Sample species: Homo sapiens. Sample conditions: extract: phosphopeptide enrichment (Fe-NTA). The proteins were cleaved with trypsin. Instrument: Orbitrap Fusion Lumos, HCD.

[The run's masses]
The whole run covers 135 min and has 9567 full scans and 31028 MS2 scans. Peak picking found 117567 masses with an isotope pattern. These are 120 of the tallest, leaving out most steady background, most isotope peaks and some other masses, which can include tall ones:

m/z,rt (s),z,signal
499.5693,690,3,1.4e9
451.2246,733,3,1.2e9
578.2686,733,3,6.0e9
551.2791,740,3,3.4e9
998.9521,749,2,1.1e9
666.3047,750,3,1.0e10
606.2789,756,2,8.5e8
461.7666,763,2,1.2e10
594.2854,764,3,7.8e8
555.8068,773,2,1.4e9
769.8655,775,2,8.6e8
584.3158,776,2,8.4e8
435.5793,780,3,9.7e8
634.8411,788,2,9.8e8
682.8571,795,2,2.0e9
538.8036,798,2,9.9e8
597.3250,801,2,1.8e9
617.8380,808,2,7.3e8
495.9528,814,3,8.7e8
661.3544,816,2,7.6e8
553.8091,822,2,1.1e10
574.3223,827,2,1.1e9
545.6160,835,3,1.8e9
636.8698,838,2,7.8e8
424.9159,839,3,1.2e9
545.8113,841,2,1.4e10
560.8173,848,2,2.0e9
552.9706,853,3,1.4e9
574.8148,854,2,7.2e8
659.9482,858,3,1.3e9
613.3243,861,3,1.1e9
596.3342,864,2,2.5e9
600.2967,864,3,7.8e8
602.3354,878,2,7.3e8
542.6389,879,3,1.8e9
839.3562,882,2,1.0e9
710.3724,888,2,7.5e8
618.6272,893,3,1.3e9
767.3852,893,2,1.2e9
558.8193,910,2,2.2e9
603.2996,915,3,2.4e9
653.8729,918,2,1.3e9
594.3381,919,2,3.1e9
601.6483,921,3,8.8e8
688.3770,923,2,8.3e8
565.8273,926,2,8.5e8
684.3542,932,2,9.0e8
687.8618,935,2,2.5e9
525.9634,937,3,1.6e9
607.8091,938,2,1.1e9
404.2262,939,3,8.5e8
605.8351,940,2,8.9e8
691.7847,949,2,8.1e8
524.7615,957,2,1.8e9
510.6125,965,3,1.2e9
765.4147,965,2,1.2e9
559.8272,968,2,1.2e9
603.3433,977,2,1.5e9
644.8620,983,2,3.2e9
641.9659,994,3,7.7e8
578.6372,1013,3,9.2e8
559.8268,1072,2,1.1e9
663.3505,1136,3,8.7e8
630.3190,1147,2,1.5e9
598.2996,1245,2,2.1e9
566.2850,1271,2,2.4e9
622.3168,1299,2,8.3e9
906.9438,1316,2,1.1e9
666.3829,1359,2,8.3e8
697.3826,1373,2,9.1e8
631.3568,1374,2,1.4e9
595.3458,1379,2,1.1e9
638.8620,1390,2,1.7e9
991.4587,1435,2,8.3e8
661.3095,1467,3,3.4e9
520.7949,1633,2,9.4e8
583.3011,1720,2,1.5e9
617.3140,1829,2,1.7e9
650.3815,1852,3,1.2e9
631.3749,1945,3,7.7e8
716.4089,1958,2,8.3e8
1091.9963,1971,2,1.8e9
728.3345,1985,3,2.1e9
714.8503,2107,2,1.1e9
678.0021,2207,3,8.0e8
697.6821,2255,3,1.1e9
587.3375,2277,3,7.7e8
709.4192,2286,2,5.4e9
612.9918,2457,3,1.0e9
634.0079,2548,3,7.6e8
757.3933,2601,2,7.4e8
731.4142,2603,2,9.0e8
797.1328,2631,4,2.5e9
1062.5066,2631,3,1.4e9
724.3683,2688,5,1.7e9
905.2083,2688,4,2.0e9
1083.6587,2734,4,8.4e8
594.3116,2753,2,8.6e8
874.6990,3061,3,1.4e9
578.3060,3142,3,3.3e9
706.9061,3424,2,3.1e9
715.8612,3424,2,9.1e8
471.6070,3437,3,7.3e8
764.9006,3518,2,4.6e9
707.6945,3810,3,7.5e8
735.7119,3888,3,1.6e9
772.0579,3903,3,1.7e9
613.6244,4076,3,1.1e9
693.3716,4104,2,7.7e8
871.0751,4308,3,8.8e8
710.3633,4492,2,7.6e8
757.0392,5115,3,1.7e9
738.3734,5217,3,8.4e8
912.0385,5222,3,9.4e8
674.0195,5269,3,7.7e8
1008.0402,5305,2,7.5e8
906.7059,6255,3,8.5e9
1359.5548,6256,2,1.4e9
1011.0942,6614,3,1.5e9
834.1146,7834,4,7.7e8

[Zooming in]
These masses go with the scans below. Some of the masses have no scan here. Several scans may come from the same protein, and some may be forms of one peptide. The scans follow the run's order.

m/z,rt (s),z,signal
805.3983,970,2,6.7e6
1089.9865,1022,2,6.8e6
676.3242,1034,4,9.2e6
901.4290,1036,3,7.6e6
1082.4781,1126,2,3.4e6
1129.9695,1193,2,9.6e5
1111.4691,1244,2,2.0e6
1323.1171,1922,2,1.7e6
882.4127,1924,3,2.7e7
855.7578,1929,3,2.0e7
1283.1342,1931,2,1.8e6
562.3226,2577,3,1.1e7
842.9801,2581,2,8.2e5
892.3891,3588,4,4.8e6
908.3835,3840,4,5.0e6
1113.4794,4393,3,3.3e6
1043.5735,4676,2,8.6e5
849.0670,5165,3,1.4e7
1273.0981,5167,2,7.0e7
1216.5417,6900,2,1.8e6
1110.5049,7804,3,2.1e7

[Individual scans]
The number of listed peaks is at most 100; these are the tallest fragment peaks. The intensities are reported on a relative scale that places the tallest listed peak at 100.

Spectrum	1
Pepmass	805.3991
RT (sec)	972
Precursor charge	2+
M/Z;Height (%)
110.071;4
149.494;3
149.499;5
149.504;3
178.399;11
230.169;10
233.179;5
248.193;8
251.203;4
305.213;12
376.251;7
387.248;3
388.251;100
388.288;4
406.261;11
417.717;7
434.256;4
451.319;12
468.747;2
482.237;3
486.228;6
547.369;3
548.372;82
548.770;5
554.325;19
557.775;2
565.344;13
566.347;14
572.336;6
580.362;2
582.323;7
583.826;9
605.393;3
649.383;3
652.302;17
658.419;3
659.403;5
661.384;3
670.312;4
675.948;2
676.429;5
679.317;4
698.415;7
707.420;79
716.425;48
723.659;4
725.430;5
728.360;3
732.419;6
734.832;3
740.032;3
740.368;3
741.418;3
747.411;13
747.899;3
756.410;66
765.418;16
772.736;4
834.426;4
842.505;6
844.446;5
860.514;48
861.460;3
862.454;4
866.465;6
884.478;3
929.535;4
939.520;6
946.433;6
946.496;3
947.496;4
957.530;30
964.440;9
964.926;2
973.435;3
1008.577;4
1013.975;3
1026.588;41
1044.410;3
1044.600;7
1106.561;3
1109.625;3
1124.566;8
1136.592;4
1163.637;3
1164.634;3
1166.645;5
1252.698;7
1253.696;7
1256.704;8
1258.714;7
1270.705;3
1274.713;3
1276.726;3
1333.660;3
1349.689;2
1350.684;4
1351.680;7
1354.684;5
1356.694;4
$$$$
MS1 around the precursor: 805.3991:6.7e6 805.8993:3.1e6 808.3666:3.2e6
Matches:
1) (+304.21)-T(+79.97)PS(+79.97)PSQPK(+304.21) [moderate, 75%]
2) (+304.21)-T(+79.97)PSPS(+79.97)QPK(+304.21) [very low, 25%]
Protein: Sister chromatid cohesion protein PDS5 homolog B (PDS5B, Q9NTI5)
Explained peaks for the first candidate: 451.319 (y1) | 548.372 (y2) | 676.429 (y3) | 860.514 (y5) | 1124.566 (y7) | 486.228 (b1) | 658.419 (y3-H2O) | 659.403 (y3-NH3) | 842.505 (y5-H2O) | 929.535 (y6-H3PO4) | 1026.588 (y7-H3PO4) | 1106.561 (y7-H2O) | 652.302 (b3-H3PO4) | 964.440 (b6-H3PO4) | 1044.410 (b6-H2O) | 756.410 (precursor-H3PO4(2+)) | 305.213 (intact tag)

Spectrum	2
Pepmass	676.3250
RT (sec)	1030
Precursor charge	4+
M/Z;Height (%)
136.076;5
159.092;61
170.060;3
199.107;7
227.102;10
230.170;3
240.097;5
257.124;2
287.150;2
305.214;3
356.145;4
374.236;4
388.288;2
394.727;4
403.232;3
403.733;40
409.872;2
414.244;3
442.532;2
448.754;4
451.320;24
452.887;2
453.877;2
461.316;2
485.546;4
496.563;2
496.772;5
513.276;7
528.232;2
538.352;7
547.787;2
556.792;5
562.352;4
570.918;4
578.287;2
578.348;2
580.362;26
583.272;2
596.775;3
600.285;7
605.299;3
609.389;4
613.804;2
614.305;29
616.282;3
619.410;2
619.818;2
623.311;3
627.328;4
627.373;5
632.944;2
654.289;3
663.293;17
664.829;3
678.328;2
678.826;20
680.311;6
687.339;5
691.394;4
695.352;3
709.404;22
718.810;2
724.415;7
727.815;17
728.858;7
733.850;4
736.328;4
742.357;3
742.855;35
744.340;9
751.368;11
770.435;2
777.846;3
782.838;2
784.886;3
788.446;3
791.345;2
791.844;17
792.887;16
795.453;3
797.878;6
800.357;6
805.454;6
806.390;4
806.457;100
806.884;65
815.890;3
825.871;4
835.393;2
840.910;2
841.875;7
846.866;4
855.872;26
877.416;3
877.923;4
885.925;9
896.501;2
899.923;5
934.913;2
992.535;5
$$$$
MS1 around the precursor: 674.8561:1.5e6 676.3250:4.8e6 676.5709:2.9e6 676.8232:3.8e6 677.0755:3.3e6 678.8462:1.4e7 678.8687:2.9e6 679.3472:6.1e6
Matches:
1) (+304.21)-RGHTAS(+79.97)ESDEQQWPEEK(+304.21) [high, 95%]
Protein: Sister chromatid cohesion protein PDS5 homolog B (PDS5B, Q9NTI5)
Explained peaks: 451.320 (y1) | 580.362 (y2) | 709.404 (y3) | 806.457 (y4) | 403.733 (y4(2+)) | 992.535 (y5) | 496.772 (y5(2+)) | 461.316 (b1) | 414.244 (b5(2+)) | 663.293 (b9(2+)) | 442.532 (b9(3+)) | 727.815 (b10(2+)) | 485.546 (b10(3+)) | 791.844 (b11(2+)) | 528.232 (b11(3+)) | 855.872 (b12(2+)) | 570.918 (b12(3+)) | 632.944 (b13(3+)) | 562.352 (y2-H2O) | 691.394 (y3-H2O) | 788.446 (y4-H2O) | 394.727 (y4-H2O(2+)) | 896.501 (b6-H3PO4) | 448.754 (b6-H3PO4(2+)) | 513.276 (b7-H3PO4(2+)) | 556.792 (b8-H3PO4(2+)) | 596.775 (b8-H2O(2+)) | 614.305 (b9-H3PO4(2+)) | 654.289 (b9-H2O(2+)) | 678.826 (b10-H3PO4(2+)) | 718.810 (b10-H2O(2+)) | 742.855 (b11-H3PO4(2+)) | 782.838 (b11-H2O(2+)) | 806.884 (b12-H3PO4(2+)) | 846.866 (b12-H2O(2+)) | 899.923 (b13-H3PO4(2+)) | 199.107 (PE-CO internal) | 227.102 (PE internal) | 257.124 (QQ internal) | 356.145 (PEE internal) | 159.092 (W immonium) | 305.214 (intact tag)

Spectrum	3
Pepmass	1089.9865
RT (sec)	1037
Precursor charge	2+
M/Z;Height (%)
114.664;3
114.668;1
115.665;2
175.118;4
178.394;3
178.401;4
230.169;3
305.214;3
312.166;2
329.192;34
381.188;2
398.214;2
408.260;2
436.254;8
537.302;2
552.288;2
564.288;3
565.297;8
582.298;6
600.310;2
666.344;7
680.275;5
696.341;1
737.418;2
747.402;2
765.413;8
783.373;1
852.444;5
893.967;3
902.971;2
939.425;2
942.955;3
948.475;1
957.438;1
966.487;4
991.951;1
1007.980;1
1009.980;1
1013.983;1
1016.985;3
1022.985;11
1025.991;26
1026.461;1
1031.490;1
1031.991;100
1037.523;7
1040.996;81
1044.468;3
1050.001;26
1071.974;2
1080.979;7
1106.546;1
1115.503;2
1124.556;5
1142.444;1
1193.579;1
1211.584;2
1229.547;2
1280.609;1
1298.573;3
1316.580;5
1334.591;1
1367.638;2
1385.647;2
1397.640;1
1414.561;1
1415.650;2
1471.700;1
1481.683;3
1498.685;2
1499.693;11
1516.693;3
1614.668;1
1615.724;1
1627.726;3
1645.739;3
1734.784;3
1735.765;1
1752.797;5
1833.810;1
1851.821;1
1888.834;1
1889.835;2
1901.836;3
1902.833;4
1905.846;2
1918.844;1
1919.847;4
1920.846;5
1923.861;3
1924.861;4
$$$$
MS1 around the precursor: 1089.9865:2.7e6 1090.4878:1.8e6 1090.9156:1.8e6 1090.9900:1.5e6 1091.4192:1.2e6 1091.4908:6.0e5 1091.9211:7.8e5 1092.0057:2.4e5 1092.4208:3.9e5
Matches:
1) (+304.21)-METVSNASSSSNPSS(+79.97)PGR [high, 95%]
Protein: Sister chromatid cohesion protein PDS5 homolog B (PDS5B, Q9NTI5)
Explained peaks: 175.118 (y1) | 329.192 (y3) | 680.275 (y6) | 1142.444 (y11) | 1414.561 (y14) | 1614.668 (y16) | 436.254 (b1) | 565.297 (b2) | 666.344 (b3) | 765.413 (b4) | 852.444 (b5) | 966.487 (b6) | 1037.523 (b7) | 1124.556 (b8) | 1211.584 (b9) | 1385.647 (b11) | 1499.693 (b12) | 312.166 (y3-NH3) | 398.214 (y4-H3PO4) | 582.298 (y6-H3PO4) | 696.341 (y7-H3PO4) | 783.373 (y8-H3PO4) | 957.438 (y10-H3PO4) | 1044.468 (y11-H3PO4) | 1115.503 (y12-H3PO4) | 1229.547 (y13-H3PO4) | 1316.580 (y14-H3PO4) | 1415.650 (y15-H3PO4) | 1516.693 (y16-H3PO4) | 1645.739 (y17-H3PO4) | 747.402 (b4-H2O) | 948.475 (b6-H2O) | 1106.546 (b8-H2O) | 1193.579 (b9-H2O) | 1280.609 (b10-H2O) | 1367.638 (b11-H2O) | 1481.683 (b12-H2O) | 1752.797 (b15-H3PO4) | 408.260 (a1) | 537.302 (a2) | 737.418 (a4) | 1471.700 (a12) | 1040.996 (precursor-H3PO4(2+)) | 1080.979 (precursor-H2O(2+)) | 305.214 (intact tag)

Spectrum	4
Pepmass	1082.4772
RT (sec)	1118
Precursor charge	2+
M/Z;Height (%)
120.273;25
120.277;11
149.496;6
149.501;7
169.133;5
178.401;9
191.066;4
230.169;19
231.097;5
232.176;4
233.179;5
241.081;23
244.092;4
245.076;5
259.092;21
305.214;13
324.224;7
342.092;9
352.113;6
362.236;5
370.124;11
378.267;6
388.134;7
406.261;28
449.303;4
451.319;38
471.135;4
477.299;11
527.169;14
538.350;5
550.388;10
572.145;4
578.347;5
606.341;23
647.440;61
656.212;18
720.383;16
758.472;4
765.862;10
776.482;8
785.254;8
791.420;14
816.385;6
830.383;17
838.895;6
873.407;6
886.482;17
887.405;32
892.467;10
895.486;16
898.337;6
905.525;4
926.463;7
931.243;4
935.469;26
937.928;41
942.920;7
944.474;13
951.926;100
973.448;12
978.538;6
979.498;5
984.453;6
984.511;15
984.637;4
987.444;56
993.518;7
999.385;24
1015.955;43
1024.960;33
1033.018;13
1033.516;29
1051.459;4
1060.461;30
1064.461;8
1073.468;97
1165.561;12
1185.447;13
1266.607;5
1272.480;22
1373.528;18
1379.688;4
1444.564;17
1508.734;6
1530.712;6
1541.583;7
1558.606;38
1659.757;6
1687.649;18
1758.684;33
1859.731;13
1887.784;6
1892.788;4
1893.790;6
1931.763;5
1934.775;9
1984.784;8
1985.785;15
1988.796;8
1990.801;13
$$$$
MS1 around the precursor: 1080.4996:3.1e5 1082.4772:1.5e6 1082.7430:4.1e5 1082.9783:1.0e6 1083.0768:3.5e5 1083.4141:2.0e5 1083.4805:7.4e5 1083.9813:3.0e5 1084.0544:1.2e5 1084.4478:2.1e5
Matches:
1) (+304.21)-TAENATSGETLEENEAGD + a sodium ion in place of a proton (+21.982 Da) (site open) [high, 90%]
Protein: Proliferation-associated protein 2G4 (PA2G4, Q9UQ80)
Explained peaks: 191.066 (y2) | 527.169 (y5) | 656.212 (y6) | 785.254 (y7) | 898.337 (y8) | 999.385 (y9) | 1185.447 (y11) | 1272.480 (y12) | 1373.528 (y13) | 1444.564 (y14) | 1558.606 (y15) | 1687.649 (y16) | 1758.684 (y17) | 406.261 (b1) | 477.299 (b2) | 606.341 (b3) | 720.383 (b4) | 791.420 (b5) | 892.467 (b6) | 979.498 (b7) | 1165.561 (b9) | 1266.607 (b10) | 1379.688 (b11) | 1508.734 (b12) | 244.092 (y3-H2O) | 1541.583 (y15-NH3) | 378.267 (a1) | 449.303 (a2) | 578.347 (a3) | 1073.468 (precursor-H2O(2+)) | 305.214 (intact tag)

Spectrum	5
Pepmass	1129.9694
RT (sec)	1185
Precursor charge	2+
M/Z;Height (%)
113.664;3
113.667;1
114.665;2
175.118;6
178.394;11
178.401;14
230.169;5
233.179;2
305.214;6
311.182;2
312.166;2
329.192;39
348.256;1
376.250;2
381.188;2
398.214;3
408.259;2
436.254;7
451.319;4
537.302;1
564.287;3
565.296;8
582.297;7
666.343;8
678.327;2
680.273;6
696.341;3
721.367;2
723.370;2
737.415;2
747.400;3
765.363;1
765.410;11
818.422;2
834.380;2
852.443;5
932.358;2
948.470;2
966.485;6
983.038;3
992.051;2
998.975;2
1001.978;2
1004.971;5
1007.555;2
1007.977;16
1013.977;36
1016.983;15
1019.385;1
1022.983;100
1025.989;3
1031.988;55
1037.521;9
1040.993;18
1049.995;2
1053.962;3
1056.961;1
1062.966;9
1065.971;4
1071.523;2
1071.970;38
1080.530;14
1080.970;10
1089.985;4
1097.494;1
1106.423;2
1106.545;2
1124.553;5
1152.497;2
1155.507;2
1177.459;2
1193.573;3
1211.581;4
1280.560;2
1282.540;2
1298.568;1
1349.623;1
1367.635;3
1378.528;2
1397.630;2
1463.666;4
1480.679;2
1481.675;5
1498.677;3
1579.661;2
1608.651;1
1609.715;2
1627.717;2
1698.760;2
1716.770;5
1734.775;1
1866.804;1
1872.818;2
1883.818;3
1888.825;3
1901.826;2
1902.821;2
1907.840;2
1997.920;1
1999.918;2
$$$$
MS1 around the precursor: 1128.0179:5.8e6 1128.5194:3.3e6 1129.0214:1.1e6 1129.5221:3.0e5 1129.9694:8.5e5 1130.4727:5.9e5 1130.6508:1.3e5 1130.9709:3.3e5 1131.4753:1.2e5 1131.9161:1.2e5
Relative to scan 3, the neutral mass is about 79.97 Da heavier. Shared peaks include that scan's b5, b6, b7, b8, b9, y1, y3 and y6. Shifted by that mass: that scan's b12 to 1579.661.
Matches:
1) (+304.21)-METVSNASSSS(+79.97)NPSS(+79.97)PGR [low, 55%]
2) (+304.21)-METVSNASSS(+79.97)SNPSS(+79.97)PGR [very low, 35%]
3) (+304.21)-METVSNASS(+79.97)SSNPSS(+79.97)PGR [very low, 5%]
Protein: Sister chromatid cohesion protein PDS5 homolog B (PDS5B, Q9NTI5)
Explained peaks for the first candidate: 175.118 (y1) | 329.192 (y3) | 680.273 (y6) | 436.254 (b1) | 565.296 (b2) | 666.343 (b3) | 765.410 (b4) | 852.443 (b5) | 966.485 (b6) | 1037.521 (b7) | 1124.553 (b8) | 1211.581 (b9) | 1579.661 (b12) | 311.182 (y3-H2O) | 312.166 (y3-NH3) | 398.214 (y4-H3PO4) | 582.297 (y6-H3PO4) | 696.341 (y7-H3PO4) | 747.400 (b4-H2O) | 948.470 (b6-H2O) | 1106.545 (b8-H2O) | 1193.573 (b9-H2O) | 1367.635 (b11-H3PO4) | 1481.675 (b12-H3PO4) | 408.259 (a1) | 537.302 (a2) | 737.415 (a4) | 1080.970 (precursor-H3PO4(2+)) | 305.214 (intact tag)

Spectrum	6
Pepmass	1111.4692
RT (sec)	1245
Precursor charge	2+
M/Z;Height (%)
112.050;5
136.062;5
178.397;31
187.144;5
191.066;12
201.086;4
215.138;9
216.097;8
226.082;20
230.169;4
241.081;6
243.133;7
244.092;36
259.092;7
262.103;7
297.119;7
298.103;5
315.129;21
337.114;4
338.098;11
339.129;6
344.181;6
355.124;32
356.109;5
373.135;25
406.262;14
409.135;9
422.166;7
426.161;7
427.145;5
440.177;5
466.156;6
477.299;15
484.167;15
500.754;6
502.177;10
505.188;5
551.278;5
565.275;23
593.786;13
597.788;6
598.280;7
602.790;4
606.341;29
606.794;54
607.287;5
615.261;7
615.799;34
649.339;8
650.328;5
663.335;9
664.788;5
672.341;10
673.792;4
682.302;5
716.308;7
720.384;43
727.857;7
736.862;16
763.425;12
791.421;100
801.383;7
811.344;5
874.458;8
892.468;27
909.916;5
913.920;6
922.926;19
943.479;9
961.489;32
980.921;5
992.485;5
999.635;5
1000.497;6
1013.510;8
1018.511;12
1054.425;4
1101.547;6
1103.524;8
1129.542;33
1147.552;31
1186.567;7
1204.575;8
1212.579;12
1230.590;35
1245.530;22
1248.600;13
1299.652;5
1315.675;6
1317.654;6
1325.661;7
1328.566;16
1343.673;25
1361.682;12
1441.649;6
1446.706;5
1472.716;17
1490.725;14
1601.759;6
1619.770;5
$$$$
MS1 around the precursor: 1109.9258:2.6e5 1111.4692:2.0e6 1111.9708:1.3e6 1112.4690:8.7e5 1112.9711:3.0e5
Against scan 4, this peptide measures about 57.98 Da heavier. Shared peaks include scan 4's b1, b2, b3, b4, b5, b6 and y2.
Matches:
1) (+304.21)-TAENATS(+79.97)GETLEENEAGD [very high, 98%]
Protein: Proliferation-associated protein 2G4 (PA2G4, Q9UQ80)
Explained peaks: 191.066 (y2) | 262.103 (y3) | 505.188 (y5) | 406.262 (b1) | 477.299 (b2) | 606.341 (b3) | 720.384 (b4) | 791.421 (b5) | 892.468 (b6) | 1245.530 (b9) | 244.092 (y3-H2O) | 373.135 (y4-H2O) | 874.458 (b6-H2O) | 961.489 (b7-H3PO4) | 1018.511 (b8-H3PO4) | 1147.552 (b9-H3PO4) | 1248.600 (b10-H3PO4) | 1328.566 (b10-H2O) | 1361.682 (b11-H3PO4) | 1441.649 (b11-H2O) | 1490.725 (b12-H3PO4) | 1619.770 (b13-H3PO4) | 763.425 (a5) | 297.119 (AEN-H2O internal) | 315.129 (AEN internal) | 344.181 (ETL internal) | 502.177 (EENE internal)

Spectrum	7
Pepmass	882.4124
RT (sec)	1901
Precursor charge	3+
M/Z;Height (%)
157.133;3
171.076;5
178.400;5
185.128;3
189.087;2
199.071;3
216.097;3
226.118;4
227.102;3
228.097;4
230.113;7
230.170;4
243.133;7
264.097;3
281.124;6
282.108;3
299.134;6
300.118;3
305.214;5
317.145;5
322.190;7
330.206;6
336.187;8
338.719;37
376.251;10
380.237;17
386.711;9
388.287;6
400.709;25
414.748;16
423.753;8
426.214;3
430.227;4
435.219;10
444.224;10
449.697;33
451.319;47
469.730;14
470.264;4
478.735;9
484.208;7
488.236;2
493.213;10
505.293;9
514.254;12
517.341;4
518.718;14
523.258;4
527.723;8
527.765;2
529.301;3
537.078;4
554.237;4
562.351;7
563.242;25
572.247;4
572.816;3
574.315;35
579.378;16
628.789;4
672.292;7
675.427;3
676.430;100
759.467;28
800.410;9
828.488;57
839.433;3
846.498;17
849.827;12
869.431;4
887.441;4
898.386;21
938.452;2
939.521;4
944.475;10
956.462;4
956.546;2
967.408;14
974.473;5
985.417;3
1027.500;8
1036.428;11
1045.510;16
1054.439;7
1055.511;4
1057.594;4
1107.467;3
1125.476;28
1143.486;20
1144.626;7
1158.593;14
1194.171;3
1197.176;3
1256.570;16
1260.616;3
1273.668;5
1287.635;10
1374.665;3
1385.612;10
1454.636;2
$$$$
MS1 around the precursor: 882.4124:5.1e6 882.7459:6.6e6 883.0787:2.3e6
Matches:
1) (+304.21)-AES(+79.97)PESSAIESTQST(+79.97)PQK(+304.21) [very high, 99%]
Protein: Sister chromatid cohesion protein PDS5 homolog B (PDS5B, Q9NTI5)
Explained peaks: 451.319 (y1) | 579.378 (y2) | 676.430 (y3) | 338.719 (y3(2+)) | 944.475 (y5) | 1260.616 (y8) | 376.251 (b1) | 505.293 (b2) | 672.292 (b3) | 898.386 (b5) | 985.417 (b6) | 1143.486 (b8) | 1256.570 (b9) | 1385.612 (b10) | 562.351 (y2-NH3) | 330.206 (y3-NH3(2+)) | 759.467 (y4-H3PO4) | 839.433 (y4-H2O) | 380.237 (y4-H3PO4(2+)) | 846.498 (y5-H3PO4) | 423.753 (y5-H3PO4(2+)) | 1055.511 (y6-NH3) | 527.765 (y6-H2O(2+)) | 574.315 (b3-H3PO4) | 800.410 (b5-H3PO4) | 887.441 (b6-H3PO4) | 967.408 (b6-H2O) | 974.473 (b7-H3PO4) | 1054.439 (b7-H2O) | 1045.510 (b8-H3PO4) | 1125.476 (b8-H2O) | 1158.593 (b9-H3PO4) | 1287.635 (b10-H3PO4) | 1374.665 (b11-H3PO4) | 1454.636 (b11-H2O) | 157.133 (AI-CO internal) | 171.076 (ST-H2O internal) | 185.128 (AI internal) | 189.087 (ST internal) | 216.097 (QS internal) | 226.118 (PQ internal) | 227.102 (PE internal) | 230.113 (TQ internal) | 243.133 (IE internal) | 299.134 (STQ-H2O internal) | 317.145 (STQ internal) | 305.214 (intact tag)

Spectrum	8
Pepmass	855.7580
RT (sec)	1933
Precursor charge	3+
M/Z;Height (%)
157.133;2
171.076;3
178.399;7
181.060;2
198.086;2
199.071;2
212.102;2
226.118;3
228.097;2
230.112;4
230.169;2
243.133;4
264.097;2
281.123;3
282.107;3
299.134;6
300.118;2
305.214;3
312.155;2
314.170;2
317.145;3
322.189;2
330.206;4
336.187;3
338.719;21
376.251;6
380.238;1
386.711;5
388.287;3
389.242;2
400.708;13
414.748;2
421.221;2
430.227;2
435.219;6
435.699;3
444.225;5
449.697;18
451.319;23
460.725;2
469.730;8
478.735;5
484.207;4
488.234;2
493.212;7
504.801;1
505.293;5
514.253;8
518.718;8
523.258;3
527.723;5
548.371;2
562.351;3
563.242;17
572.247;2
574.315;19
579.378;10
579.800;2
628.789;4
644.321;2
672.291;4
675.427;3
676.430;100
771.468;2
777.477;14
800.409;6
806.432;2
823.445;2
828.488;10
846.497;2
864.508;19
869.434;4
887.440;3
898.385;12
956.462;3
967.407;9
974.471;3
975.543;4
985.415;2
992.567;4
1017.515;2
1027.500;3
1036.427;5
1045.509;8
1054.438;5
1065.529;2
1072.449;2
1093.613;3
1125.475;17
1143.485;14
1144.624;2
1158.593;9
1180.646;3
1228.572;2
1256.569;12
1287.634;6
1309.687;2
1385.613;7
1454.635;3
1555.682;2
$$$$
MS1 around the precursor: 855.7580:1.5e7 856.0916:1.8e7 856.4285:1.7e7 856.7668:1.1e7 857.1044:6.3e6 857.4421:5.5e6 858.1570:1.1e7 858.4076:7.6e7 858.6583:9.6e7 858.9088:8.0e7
Compared with scan 7, the neutral mass is about 79.96 Da lighter. Shared peaks include scan 7's b6, b8, b9, b10, y1, y2, y3 and y3(2+). Moved by the same mass: that scan's y5 to 864.508, y8 to 1180.646.
Matches:
1) (+304.21)-AES(+79.97)PESSAIESTQSTPQK(+304.21) [very high, 99%]
Protein: Sister chromatid cohesion protein PDS5 homolog B (PDS5B, Q9NTI5)
Explained peaks: 451.319 (y1) | 579.378 (y2) | 676.430 (y3) | 338.719 (y3(2+)) | 777.477 (y4) | 389.242 (y4(2+)) | 864.508 (y5) | 992.567 (y6) | 1093.613 (y7) | 1180.646 (y8) | 1309.687 (y9) | 376.251 (b1) | 505.293 (b2) | 672.291 (b3) | 898.385 (b5) | 985.415 (b6) | 1072.449 (b7) | 1143.485 (b8) | 1256.569 (b9) | 1385.613 (b10) | 562.351 (y2-NH3) | 330.206 (y3-NH3(2+)) | 380.238 (y4-H2O(2+)) | 846.497 (y5-H2O) | 975.543 (y6-NH3) | 574.315 (b3-H3PO4) | 800.409 (b5-H3PO4) | 887.440 (b6-H3PO4) | 967.407 (b6-H2O) | 974.471 (b7-H3PO4) | 1054.438 (b7-H2O) | 1045.509 (b8-H3PO4) | 1125.475 (b8-H2O) | 1158.593 (b9-H3PO4) | 1287.634 (b10-H3PO4) | 1454.635 (b11-H2O) | 1555.682 (b12-H2O) | 1228.572 (a9) | 212.102 (TQ-H2O internal) | 226.118 (PQ internal) | 230.112 (TQ internal) | 243.133 (IE internal) | 299.134 (STQ-H2O internal) | 314.170 (AIE internal) | 317.145 (STQ internal) | 305.214 (intact tag)

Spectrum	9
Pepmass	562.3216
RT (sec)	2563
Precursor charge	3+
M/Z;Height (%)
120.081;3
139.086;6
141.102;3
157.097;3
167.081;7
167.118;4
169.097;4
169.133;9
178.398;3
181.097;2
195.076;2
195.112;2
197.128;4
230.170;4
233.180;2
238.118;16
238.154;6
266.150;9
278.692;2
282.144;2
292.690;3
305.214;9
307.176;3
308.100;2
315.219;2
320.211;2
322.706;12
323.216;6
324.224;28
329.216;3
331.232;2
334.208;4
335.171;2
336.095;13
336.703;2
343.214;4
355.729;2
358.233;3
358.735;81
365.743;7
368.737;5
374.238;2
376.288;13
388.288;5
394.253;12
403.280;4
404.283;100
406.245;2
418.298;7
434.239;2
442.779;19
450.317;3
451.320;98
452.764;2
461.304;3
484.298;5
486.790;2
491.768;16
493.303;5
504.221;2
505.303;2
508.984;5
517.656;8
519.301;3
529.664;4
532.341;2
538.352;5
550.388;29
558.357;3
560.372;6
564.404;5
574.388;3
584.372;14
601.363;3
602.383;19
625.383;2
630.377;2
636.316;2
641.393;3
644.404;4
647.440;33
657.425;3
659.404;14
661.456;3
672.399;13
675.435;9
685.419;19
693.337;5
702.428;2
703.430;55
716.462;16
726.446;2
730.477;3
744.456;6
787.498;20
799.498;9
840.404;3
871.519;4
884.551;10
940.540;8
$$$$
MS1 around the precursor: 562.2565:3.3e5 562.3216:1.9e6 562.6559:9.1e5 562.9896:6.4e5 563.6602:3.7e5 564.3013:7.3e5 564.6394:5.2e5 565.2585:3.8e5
Matches:
1) (+304.21)-VPTTPAS(+79.97)PVK(+304.21) [very high, 99%]
Protein: Protein Jade-1 (JADE1, Q6IE81)
Explained peaks: 451.320 (y1) | 550.388 (y2) | 647.440 (y3) | 324.224 (y3(2+)) | 491.768 (y6(2+)) | 404.283 (b1) | 602.383 (b3) | 703.430 (b4) | 871.519 (b6) | 716.462 (y4-H3PO4) | 358.735 (y4-H3PO4(2+)) | 787.498 (y5-H3PO4) | 394.253 (y5-H3PO4(2+)) | 434.239 (y5-H2O(2+)) | 884.551 (y6-H3PO4) | 442.779 (y6-H3PO4(2+)) | 493.303 (y7-H3PO4(2+)) | 584.372 (b3-H2O) | 685.419 (b4-H2O) | 940.540 (b7-H3PO4) | 376.288 (a1) | 574.388 (a3) | 675.435 (a4) | 529.664 (precursor-H3PO4(3+)) | 141.102 (PA-CO internal) | 169.097 (PA internal) | 169.133 (PV-CO internal) | 197.128 (PV internal) | 336.095 (PAS(+79.97) internal) | 305.214 (intact tag)

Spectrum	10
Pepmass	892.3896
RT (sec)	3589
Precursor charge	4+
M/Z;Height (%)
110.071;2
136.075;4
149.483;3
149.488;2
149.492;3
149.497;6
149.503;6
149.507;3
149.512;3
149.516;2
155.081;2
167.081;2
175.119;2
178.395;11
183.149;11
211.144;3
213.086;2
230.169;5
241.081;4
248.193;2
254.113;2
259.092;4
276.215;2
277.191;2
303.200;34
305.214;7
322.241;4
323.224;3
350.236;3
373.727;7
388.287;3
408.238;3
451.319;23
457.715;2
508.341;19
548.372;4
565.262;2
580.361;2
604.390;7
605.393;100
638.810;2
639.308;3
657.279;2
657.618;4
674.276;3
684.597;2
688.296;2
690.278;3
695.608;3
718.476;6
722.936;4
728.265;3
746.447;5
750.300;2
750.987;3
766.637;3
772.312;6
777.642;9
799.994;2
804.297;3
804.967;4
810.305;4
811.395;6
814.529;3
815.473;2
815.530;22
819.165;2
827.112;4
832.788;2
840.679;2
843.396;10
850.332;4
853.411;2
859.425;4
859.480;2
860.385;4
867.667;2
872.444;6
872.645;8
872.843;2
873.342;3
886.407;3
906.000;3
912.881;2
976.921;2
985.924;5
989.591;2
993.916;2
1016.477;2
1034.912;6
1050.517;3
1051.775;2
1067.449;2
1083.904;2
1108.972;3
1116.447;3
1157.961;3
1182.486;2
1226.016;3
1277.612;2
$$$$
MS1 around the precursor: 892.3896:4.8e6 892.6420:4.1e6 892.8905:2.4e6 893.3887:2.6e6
Matches:
1) (+304.21)-GRLDS(+79.97)SEMDHS(+79.97)ENEDYTM(+15.99)SSPLPGK(+304.21) [high, 85%]
2) (+304.21)-GRLDSS(+79.97)EMDHS(+79.97)ENEDYTM(+15.99)SSPLPGK(+304.21) [very low, 10%]
Protein: Sister chromatid cohesion protein PDS5 homolog B (PDS5B, Q9NTI5)
Explained peaks for the first candidate: 451.319 (y1) | 508.341 (y2) | 605.393 (y3) | 303.200 (y3(2+)) | 718.476 (y4) | 815.530 (y5) | 989.591 (y7) | 746.447 (b4) | 373.727 (b4(2+)) | 565.262 (b7(2+)) | 688.296 (b9(2+)) | 684.597 (b14(3+)) | 1083.904 (b15(2+)) | 722.936 (b15(3+)) | 815.473 (b5-H3PO4) | 408.238 (b5-H3PO4(2+)) | 1277.612 (b9-H3PO4) | 639.308 (b9-H3PO4(2+)) | 912.881 (b13-H3PO4(2+)) | 1034.912 (b15-H3PO4(2+)) | 1116.447 (b16-H3PO4(2+)) | 155.081 (PG internal) | 183.149 (PL-CO internal) | 211.144 (PL internal) | 110.071 (H immonium) | 136.075 (Y immonium) | 305.214 (intact tag)

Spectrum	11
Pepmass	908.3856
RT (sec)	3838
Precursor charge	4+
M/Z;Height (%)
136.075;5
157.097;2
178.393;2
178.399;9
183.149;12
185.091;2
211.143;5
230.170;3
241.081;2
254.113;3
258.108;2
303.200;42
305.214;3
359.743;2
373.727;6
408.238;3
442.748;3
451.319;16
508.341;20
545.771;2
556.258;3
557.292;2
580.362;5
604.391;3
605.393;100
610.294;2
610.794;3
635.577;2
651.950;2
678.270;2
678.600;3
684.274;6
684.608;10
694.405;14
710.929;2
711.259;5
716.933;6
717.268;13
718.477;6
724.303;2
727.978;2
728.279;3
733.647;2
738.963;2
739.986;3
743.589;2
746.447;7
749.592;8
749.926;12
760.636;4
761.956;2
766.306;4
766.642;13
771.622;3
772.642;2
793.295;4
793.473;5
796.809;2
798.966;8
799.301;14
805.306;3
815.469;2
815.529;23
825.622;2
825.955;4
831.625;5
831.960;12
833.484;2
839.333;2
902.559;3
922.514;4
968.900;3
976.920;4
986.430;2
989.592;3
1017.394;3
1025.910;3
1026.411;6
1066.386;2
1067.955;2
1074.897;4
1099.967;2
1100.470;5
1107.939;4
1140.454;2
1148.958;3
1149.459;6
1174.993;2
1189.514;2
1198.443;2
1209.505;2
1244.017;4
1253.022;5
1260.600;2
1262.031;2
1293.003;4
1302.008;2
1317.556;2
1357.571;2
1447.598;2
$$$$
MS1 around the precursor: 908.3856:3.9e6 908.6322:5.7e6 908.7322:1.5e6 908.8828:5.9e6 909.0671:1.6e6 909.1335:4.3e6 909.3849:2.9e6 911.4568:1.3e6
Matches: unknown

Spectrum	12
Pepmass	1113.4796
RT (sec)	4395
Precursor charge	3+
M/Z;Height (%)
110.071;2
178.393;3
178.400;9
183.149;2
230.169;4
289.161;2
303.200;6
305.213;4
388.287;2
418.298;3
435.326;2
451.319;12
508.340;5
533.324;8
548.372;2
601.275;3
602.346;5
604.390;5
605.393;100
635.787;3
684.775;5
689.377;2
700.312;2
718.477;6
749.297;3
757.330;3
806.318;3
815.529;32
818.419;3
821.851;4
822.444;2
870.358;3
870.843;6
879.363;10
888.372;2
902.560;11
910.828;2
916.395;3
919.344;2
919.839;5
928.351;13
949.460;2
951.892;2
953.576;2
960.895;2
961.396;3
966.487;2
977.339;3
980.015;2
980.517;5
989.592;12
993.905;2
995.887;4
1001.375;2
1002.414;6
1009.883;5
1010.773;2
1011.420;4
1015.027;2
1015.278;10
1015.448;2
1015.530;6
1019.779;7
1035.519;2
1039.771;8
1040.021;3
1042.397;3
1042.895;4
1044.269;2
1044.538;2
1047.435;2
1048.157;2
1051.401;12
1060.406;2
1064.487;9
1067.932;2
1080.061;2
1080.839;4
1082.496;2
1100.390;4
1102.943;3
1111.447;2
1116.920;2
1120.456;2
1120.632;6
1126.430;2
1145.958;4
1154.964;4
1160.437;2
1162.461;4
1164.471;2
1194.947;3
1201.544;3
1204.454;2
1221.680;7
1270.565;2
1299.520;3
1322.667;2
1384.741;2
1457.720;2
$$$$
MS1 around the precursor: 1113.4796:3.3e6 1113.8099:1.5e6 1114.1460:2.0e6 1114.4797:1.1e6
Matches:
1) (+304.21)-LDS(+79.97)SEMDHS(+79.97)ENEDYTMSSPLPGK(+304.21) isolated at M+1 [high, 95%]
Protein: Sister chromatid cohesion protein PDS5 homolog B (PDS5B, Q9NTI5)
Explained peaks: 451.319 (y1) | 508.340 (y2) | 605.393 (y3) | 303.200 (y3(2+)) | 718.477 (y4) | 815.529 (y5) | 902.560 (y6) | 989.592 (y7) | 1120.632 (y8) | 1221.680 (y9) | 1384.741 (y10) | 418.298 (b1) | 533.324 (b2) | 916.395 (b5) | 1047.435 (b6) | 1162.461 (b7) | 1299.520 (b8) | 977.339 (b13(2+)) | 1270.565 (y20-H3PO4(2+)) | 602.346 (b3-H3PO4) | 689.377 (b4-H3PO4) | 818.419 (b5-H3PO4) | 949.460 (b6-H3PO4) | 1064.487 (b7-H3PO4) | 1201.544 (b8-H3PO4) | 601.275 (b8-H3PO4(2+)) | 684.775 (b9-H3PO4(2+)) | 749.297 (b10-H3PO4(2+)) | 806.318 (b11-H3PO4(2+)) | 870.843 (b12-H3PO4(2+)) | 910.828 (b12-H2O(2+)) | 928.351 (b13-H3PO4(2+)) | 1009.883 (b14-H3PO4(2+)) | 1060.406 (b15-H3PO4(2+)) | 1100.390 (b15-H2O(2+)) | 110.071 (H immonium) | 305.213 (intact tag)

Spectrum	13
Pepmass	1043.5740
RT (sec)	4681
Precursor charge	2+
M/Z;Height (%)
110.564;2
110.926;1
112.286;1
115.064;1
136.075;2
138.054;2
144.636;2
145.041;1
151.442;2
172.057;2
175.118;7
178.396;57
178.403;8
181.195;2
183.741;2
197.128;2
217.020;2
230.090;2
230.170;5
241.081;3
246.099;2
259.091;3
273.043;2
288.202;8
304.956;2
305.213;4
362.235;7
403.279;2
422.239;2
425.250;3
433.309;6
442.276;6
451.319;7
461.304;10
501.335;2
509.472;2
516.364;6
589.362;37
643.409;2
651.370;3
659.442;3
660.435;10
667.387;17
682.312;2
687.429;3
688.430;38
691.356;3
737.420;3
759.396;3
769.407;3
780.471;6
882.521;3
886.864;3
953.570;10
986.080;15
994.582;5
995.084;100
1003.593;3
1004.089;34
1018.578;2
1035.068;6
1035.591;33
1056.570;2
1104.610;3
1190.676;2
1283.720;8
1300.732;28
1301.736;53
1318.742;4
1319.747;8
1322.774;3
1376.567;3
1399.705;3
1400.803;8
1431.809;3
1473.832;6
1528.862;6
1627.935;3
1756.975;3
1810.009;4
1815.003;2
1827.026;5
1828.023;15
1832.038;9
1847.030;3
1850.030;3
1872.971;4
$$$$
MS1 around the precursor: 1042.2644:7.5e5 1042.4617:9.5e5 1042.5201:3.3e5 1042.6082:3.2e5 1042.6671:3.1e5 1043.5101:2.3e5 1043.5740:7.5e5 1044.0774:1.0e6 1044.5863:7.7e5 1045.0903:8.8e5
Matches:
1) (+304.21)-GVQVPVS(+79.97)PGTIPQPVAR [very high, 99%]
Protein: Protein Jade-1 (JADE1, Q6IE81)
Explained peaks: 175.118 (y1) | 442.276 (y4) | 667.387 (y6) | 780.471 (y7) | 1035.591 (y10) | 362.235 (b1) | 461.304 (b2) | 589.362 (b3) | 688.430 (b4) | 425.250 (y4-NH3) | 1104.610 (y11-H3PO4) | 1300.732 (y13-H3PO4) | 953.570 (b7-H3PO4) | 433.309 (a2) | 660.435 (a4) | 994.582 (precursor-H3PO4(2+)) | 422.239 (PQPV internal) | 305.213 (intact tag)

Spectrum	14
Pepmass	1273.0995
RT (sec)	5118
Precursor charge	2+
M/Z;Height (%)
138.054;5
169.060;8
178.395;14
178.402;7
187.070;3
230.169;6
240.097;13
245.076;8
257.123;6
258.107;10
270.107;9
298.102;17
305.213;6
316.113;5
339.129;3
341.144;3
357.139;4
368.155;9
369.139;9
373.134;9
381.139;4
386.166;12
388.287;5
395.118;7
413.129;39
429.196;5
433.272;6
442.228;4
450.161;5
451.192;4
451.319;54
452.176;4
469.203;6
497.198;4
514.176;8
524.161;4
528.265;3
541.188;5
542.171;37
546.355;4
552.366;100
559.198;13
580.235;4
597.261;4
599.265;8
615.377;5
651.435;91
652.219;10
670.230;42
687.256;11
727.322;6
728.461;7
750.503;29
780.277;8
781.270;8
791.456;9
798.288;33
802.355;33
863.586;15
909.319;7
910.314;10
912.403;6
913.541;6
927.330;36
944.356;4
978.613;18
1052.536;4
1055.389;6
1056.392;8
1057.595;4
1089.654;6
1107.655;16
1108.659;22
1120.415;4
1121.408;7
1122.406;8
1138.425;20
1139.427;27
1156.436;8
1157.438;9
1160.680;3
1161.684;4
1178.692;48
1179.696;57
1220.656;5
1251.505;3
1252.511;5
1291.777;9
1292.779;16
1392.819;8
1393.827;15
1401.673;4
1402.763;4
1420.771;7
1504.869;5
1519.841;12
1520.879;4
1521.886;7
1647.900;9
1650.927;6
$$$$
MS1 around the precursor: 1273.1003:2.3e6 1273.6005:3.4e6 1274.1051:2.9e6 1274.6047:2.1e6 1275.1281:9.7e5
Matches:
1) (+42.01)-S(+79.97)GEDEQQEQTIAEDLVVTK(+304.21) [very high, 99%]
Protein: Proliferation-associated protein 2G4 (PA2G4, Q9UQ80)
Explained peaks: 451.319 (y1) | 552.366 (y2) | 651.435 (y3) | 750.503 (y4) | 863.586 (y5) | 978.613 (y6) | 1107.655 (y7) | 1178.692 (y8) | 1291.777 (y9) | 1392.819 (y10) | 1520.879 (y11) | 1089.654 (y7-H2O) | 1160.680 (y8-H2O) | 169.060 (b2-H3PO4) | 298.102 (b3-H3PO4) | 413.129 (b4-H3PO4) | 542.171 (b5-H3PO4) | 670.230 (b6-H3PO4) | 798.288 (b7-H3PO4) | 927.330 (b8-H3PO4) | 1055.389 (b9-H3PO4) | 1156.436 (b10-H3PO4) | 187.070 (GE internal) | 240.097 (EQ-H2O internal) | 245.076 (ED internal) | 257.123 (QQ internal) | 258.107 (EQ internal) | 316.113 (AED internal) | 368.155 (EQQ-H2O internal) | 373.134 (DEQ internal) | 386.166 (EQQ internal) | 429.196 (IAED internal) | 305.213 (intact tag) | 1056.392 (b9-H3PO4 isotope) | 1108.659 (y7 isotope) | 1157.438 (b10-H3PO4 isotope) | 1161.684 (y8-H2O isotope) | 1179.696 (y8 isotope) | 1521.886 (y11 isotope)

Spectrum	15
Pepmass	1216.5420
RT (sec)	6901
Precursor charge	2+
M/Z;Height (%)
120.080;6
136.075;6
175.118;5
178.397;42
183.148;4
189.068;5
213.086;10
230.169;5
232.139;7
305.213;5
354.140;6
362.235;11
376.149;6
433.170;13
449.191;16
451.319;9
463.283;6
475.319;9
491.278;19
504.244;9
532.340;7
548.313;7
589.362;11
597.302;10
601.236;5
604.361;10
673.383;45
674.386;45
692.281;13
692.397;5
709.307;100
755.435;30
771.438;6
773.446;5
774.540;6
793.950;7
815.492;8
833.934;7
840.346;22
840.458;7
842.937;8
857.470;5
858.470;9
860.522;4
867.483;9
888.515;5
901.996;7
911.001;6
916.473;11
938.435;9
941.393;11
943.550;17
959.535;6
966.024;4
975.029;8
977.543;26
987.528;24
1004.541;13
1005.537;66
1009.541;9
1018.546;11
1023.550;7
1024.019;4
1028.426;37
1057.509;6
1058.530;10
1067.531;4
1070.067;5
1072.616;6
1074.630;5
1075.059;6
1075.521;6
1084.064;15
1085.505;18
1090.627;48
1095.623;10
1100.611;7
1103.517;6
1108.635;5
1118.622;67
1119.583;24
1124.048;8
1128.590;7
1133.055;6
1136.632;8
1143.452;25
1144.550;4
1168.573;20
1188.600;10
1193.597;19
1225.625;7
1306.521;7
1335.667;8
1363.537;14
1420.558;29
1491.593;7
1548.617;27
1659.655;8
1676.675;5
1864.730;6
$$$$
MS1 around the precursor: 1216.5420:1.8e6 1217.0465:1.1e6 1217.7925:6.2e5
Matches: unknown

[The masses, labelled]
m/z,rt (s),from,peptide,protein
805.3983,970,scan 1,(+304.21)-T(+79.97)PS(+79.97)PSQPK(+304.21) (site uncertain),PDS5B
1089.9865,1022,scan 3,(+304.21)-METVSNASSSSNPSS(+79.97)PGR,PDS5B
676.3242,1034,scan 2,(+304.21)-RGHTAS(+79.97)ESDEQQWPEEK(+304.21),PDS5B
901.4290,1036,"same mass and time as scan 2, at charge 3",(+304.21)-RGHTAS(+79.97)ESDEQQWPEEK(+304.21),PDS5B
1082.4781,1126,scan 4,(+304.21)-TAENATSGETLEENEAGD with a sodium ion in place of a proton (+21.982 Da); the site is not settled,PA2G4
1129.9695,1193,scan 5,(+304.21)-METVSNASSSS(+79.97)NPSS(+79.97)PGR (site uncertain),PDS5B
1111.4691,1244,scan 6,(+304.21)-TAENATS(+79.97)GETLEENEAGD,PA2G4
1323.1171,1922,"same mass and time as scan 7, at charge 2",(+304.21)-AES(+79.97)PESSAIESTQST(+79.97)PQK(+304.21),PDS5B
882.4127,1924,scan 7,(+304.21)-AES(+79.97)PESSAIESTQST(+79.97)PQK(+304.21),PDS5B
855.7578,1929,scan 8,(+304.21)-AES(+79.97)PESSAIESTQSTPQK(+304.21),PDS5B
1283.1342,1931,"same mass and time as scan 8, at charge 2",(+304.21)-AES(+79.97)PESSAIESTQSTPQK(+304.21),PDS5B
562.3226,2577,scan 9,(+304.21)-VPTTPAS(+79.97)PVK(+304.21),JADE1
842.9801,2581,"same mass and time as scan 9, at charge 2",(+304.21)-VPTTPAS(+79.97)PVK(+304.21),JADE1
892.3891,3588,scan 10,(+304.21)-GRLDS(+79.97)SEMDHS(+79.97)ENEDYTM(+15.99)SSPLPGK(+304.21) (site uncertain),PDS5B
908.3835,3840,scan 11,no label,-
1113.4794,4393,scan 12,(+304.21)-LDS(+79.97)SEMDHS(+79.97)ENEDYTMSSPLPGK(+304.21) isolated at M+1,PDS5B
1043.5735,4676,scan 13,(+304.21)-GVQVPVS(+79.97)PGTIPQPVAR,JADE1
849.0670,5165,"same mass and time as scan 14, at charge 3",(+42.01)-S(+79.97)GEDEQQEQTIAEDLVVTK(+304.21),PA2G4
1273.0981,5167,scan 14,(+42.01)-S(+79.97)GEDEQQEQTIAEDLVVTK(+304.21),PA2G4
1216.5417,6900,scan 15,no label,-
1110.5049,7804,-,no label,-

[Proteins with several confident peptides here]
- Scans 1, 2, 3, 5, 7, 8, 10 and 12: 6 peptides of Sister chromatid cohesion protein PDS5 homolog B (PDS5B, Q9NTI5). These scans cover residues 1152-1169, 1172-1196, 1252-1268, 1356-1373 and 1381-1388 of its 1447 residues.
- Scans 4, 6 and 14: 2 peptides of Proliferation-associated protein 2G4 (PA2G4, Q9UQ80). These scans cover residues 2-20 and 377-394 of its 394 residues.
- Scans 9 and 13: 2 peptides of Protein Jade-1 (JADE1, Q6IE81). These scans cover residues 83-99 and 737-746 of its 842 residues.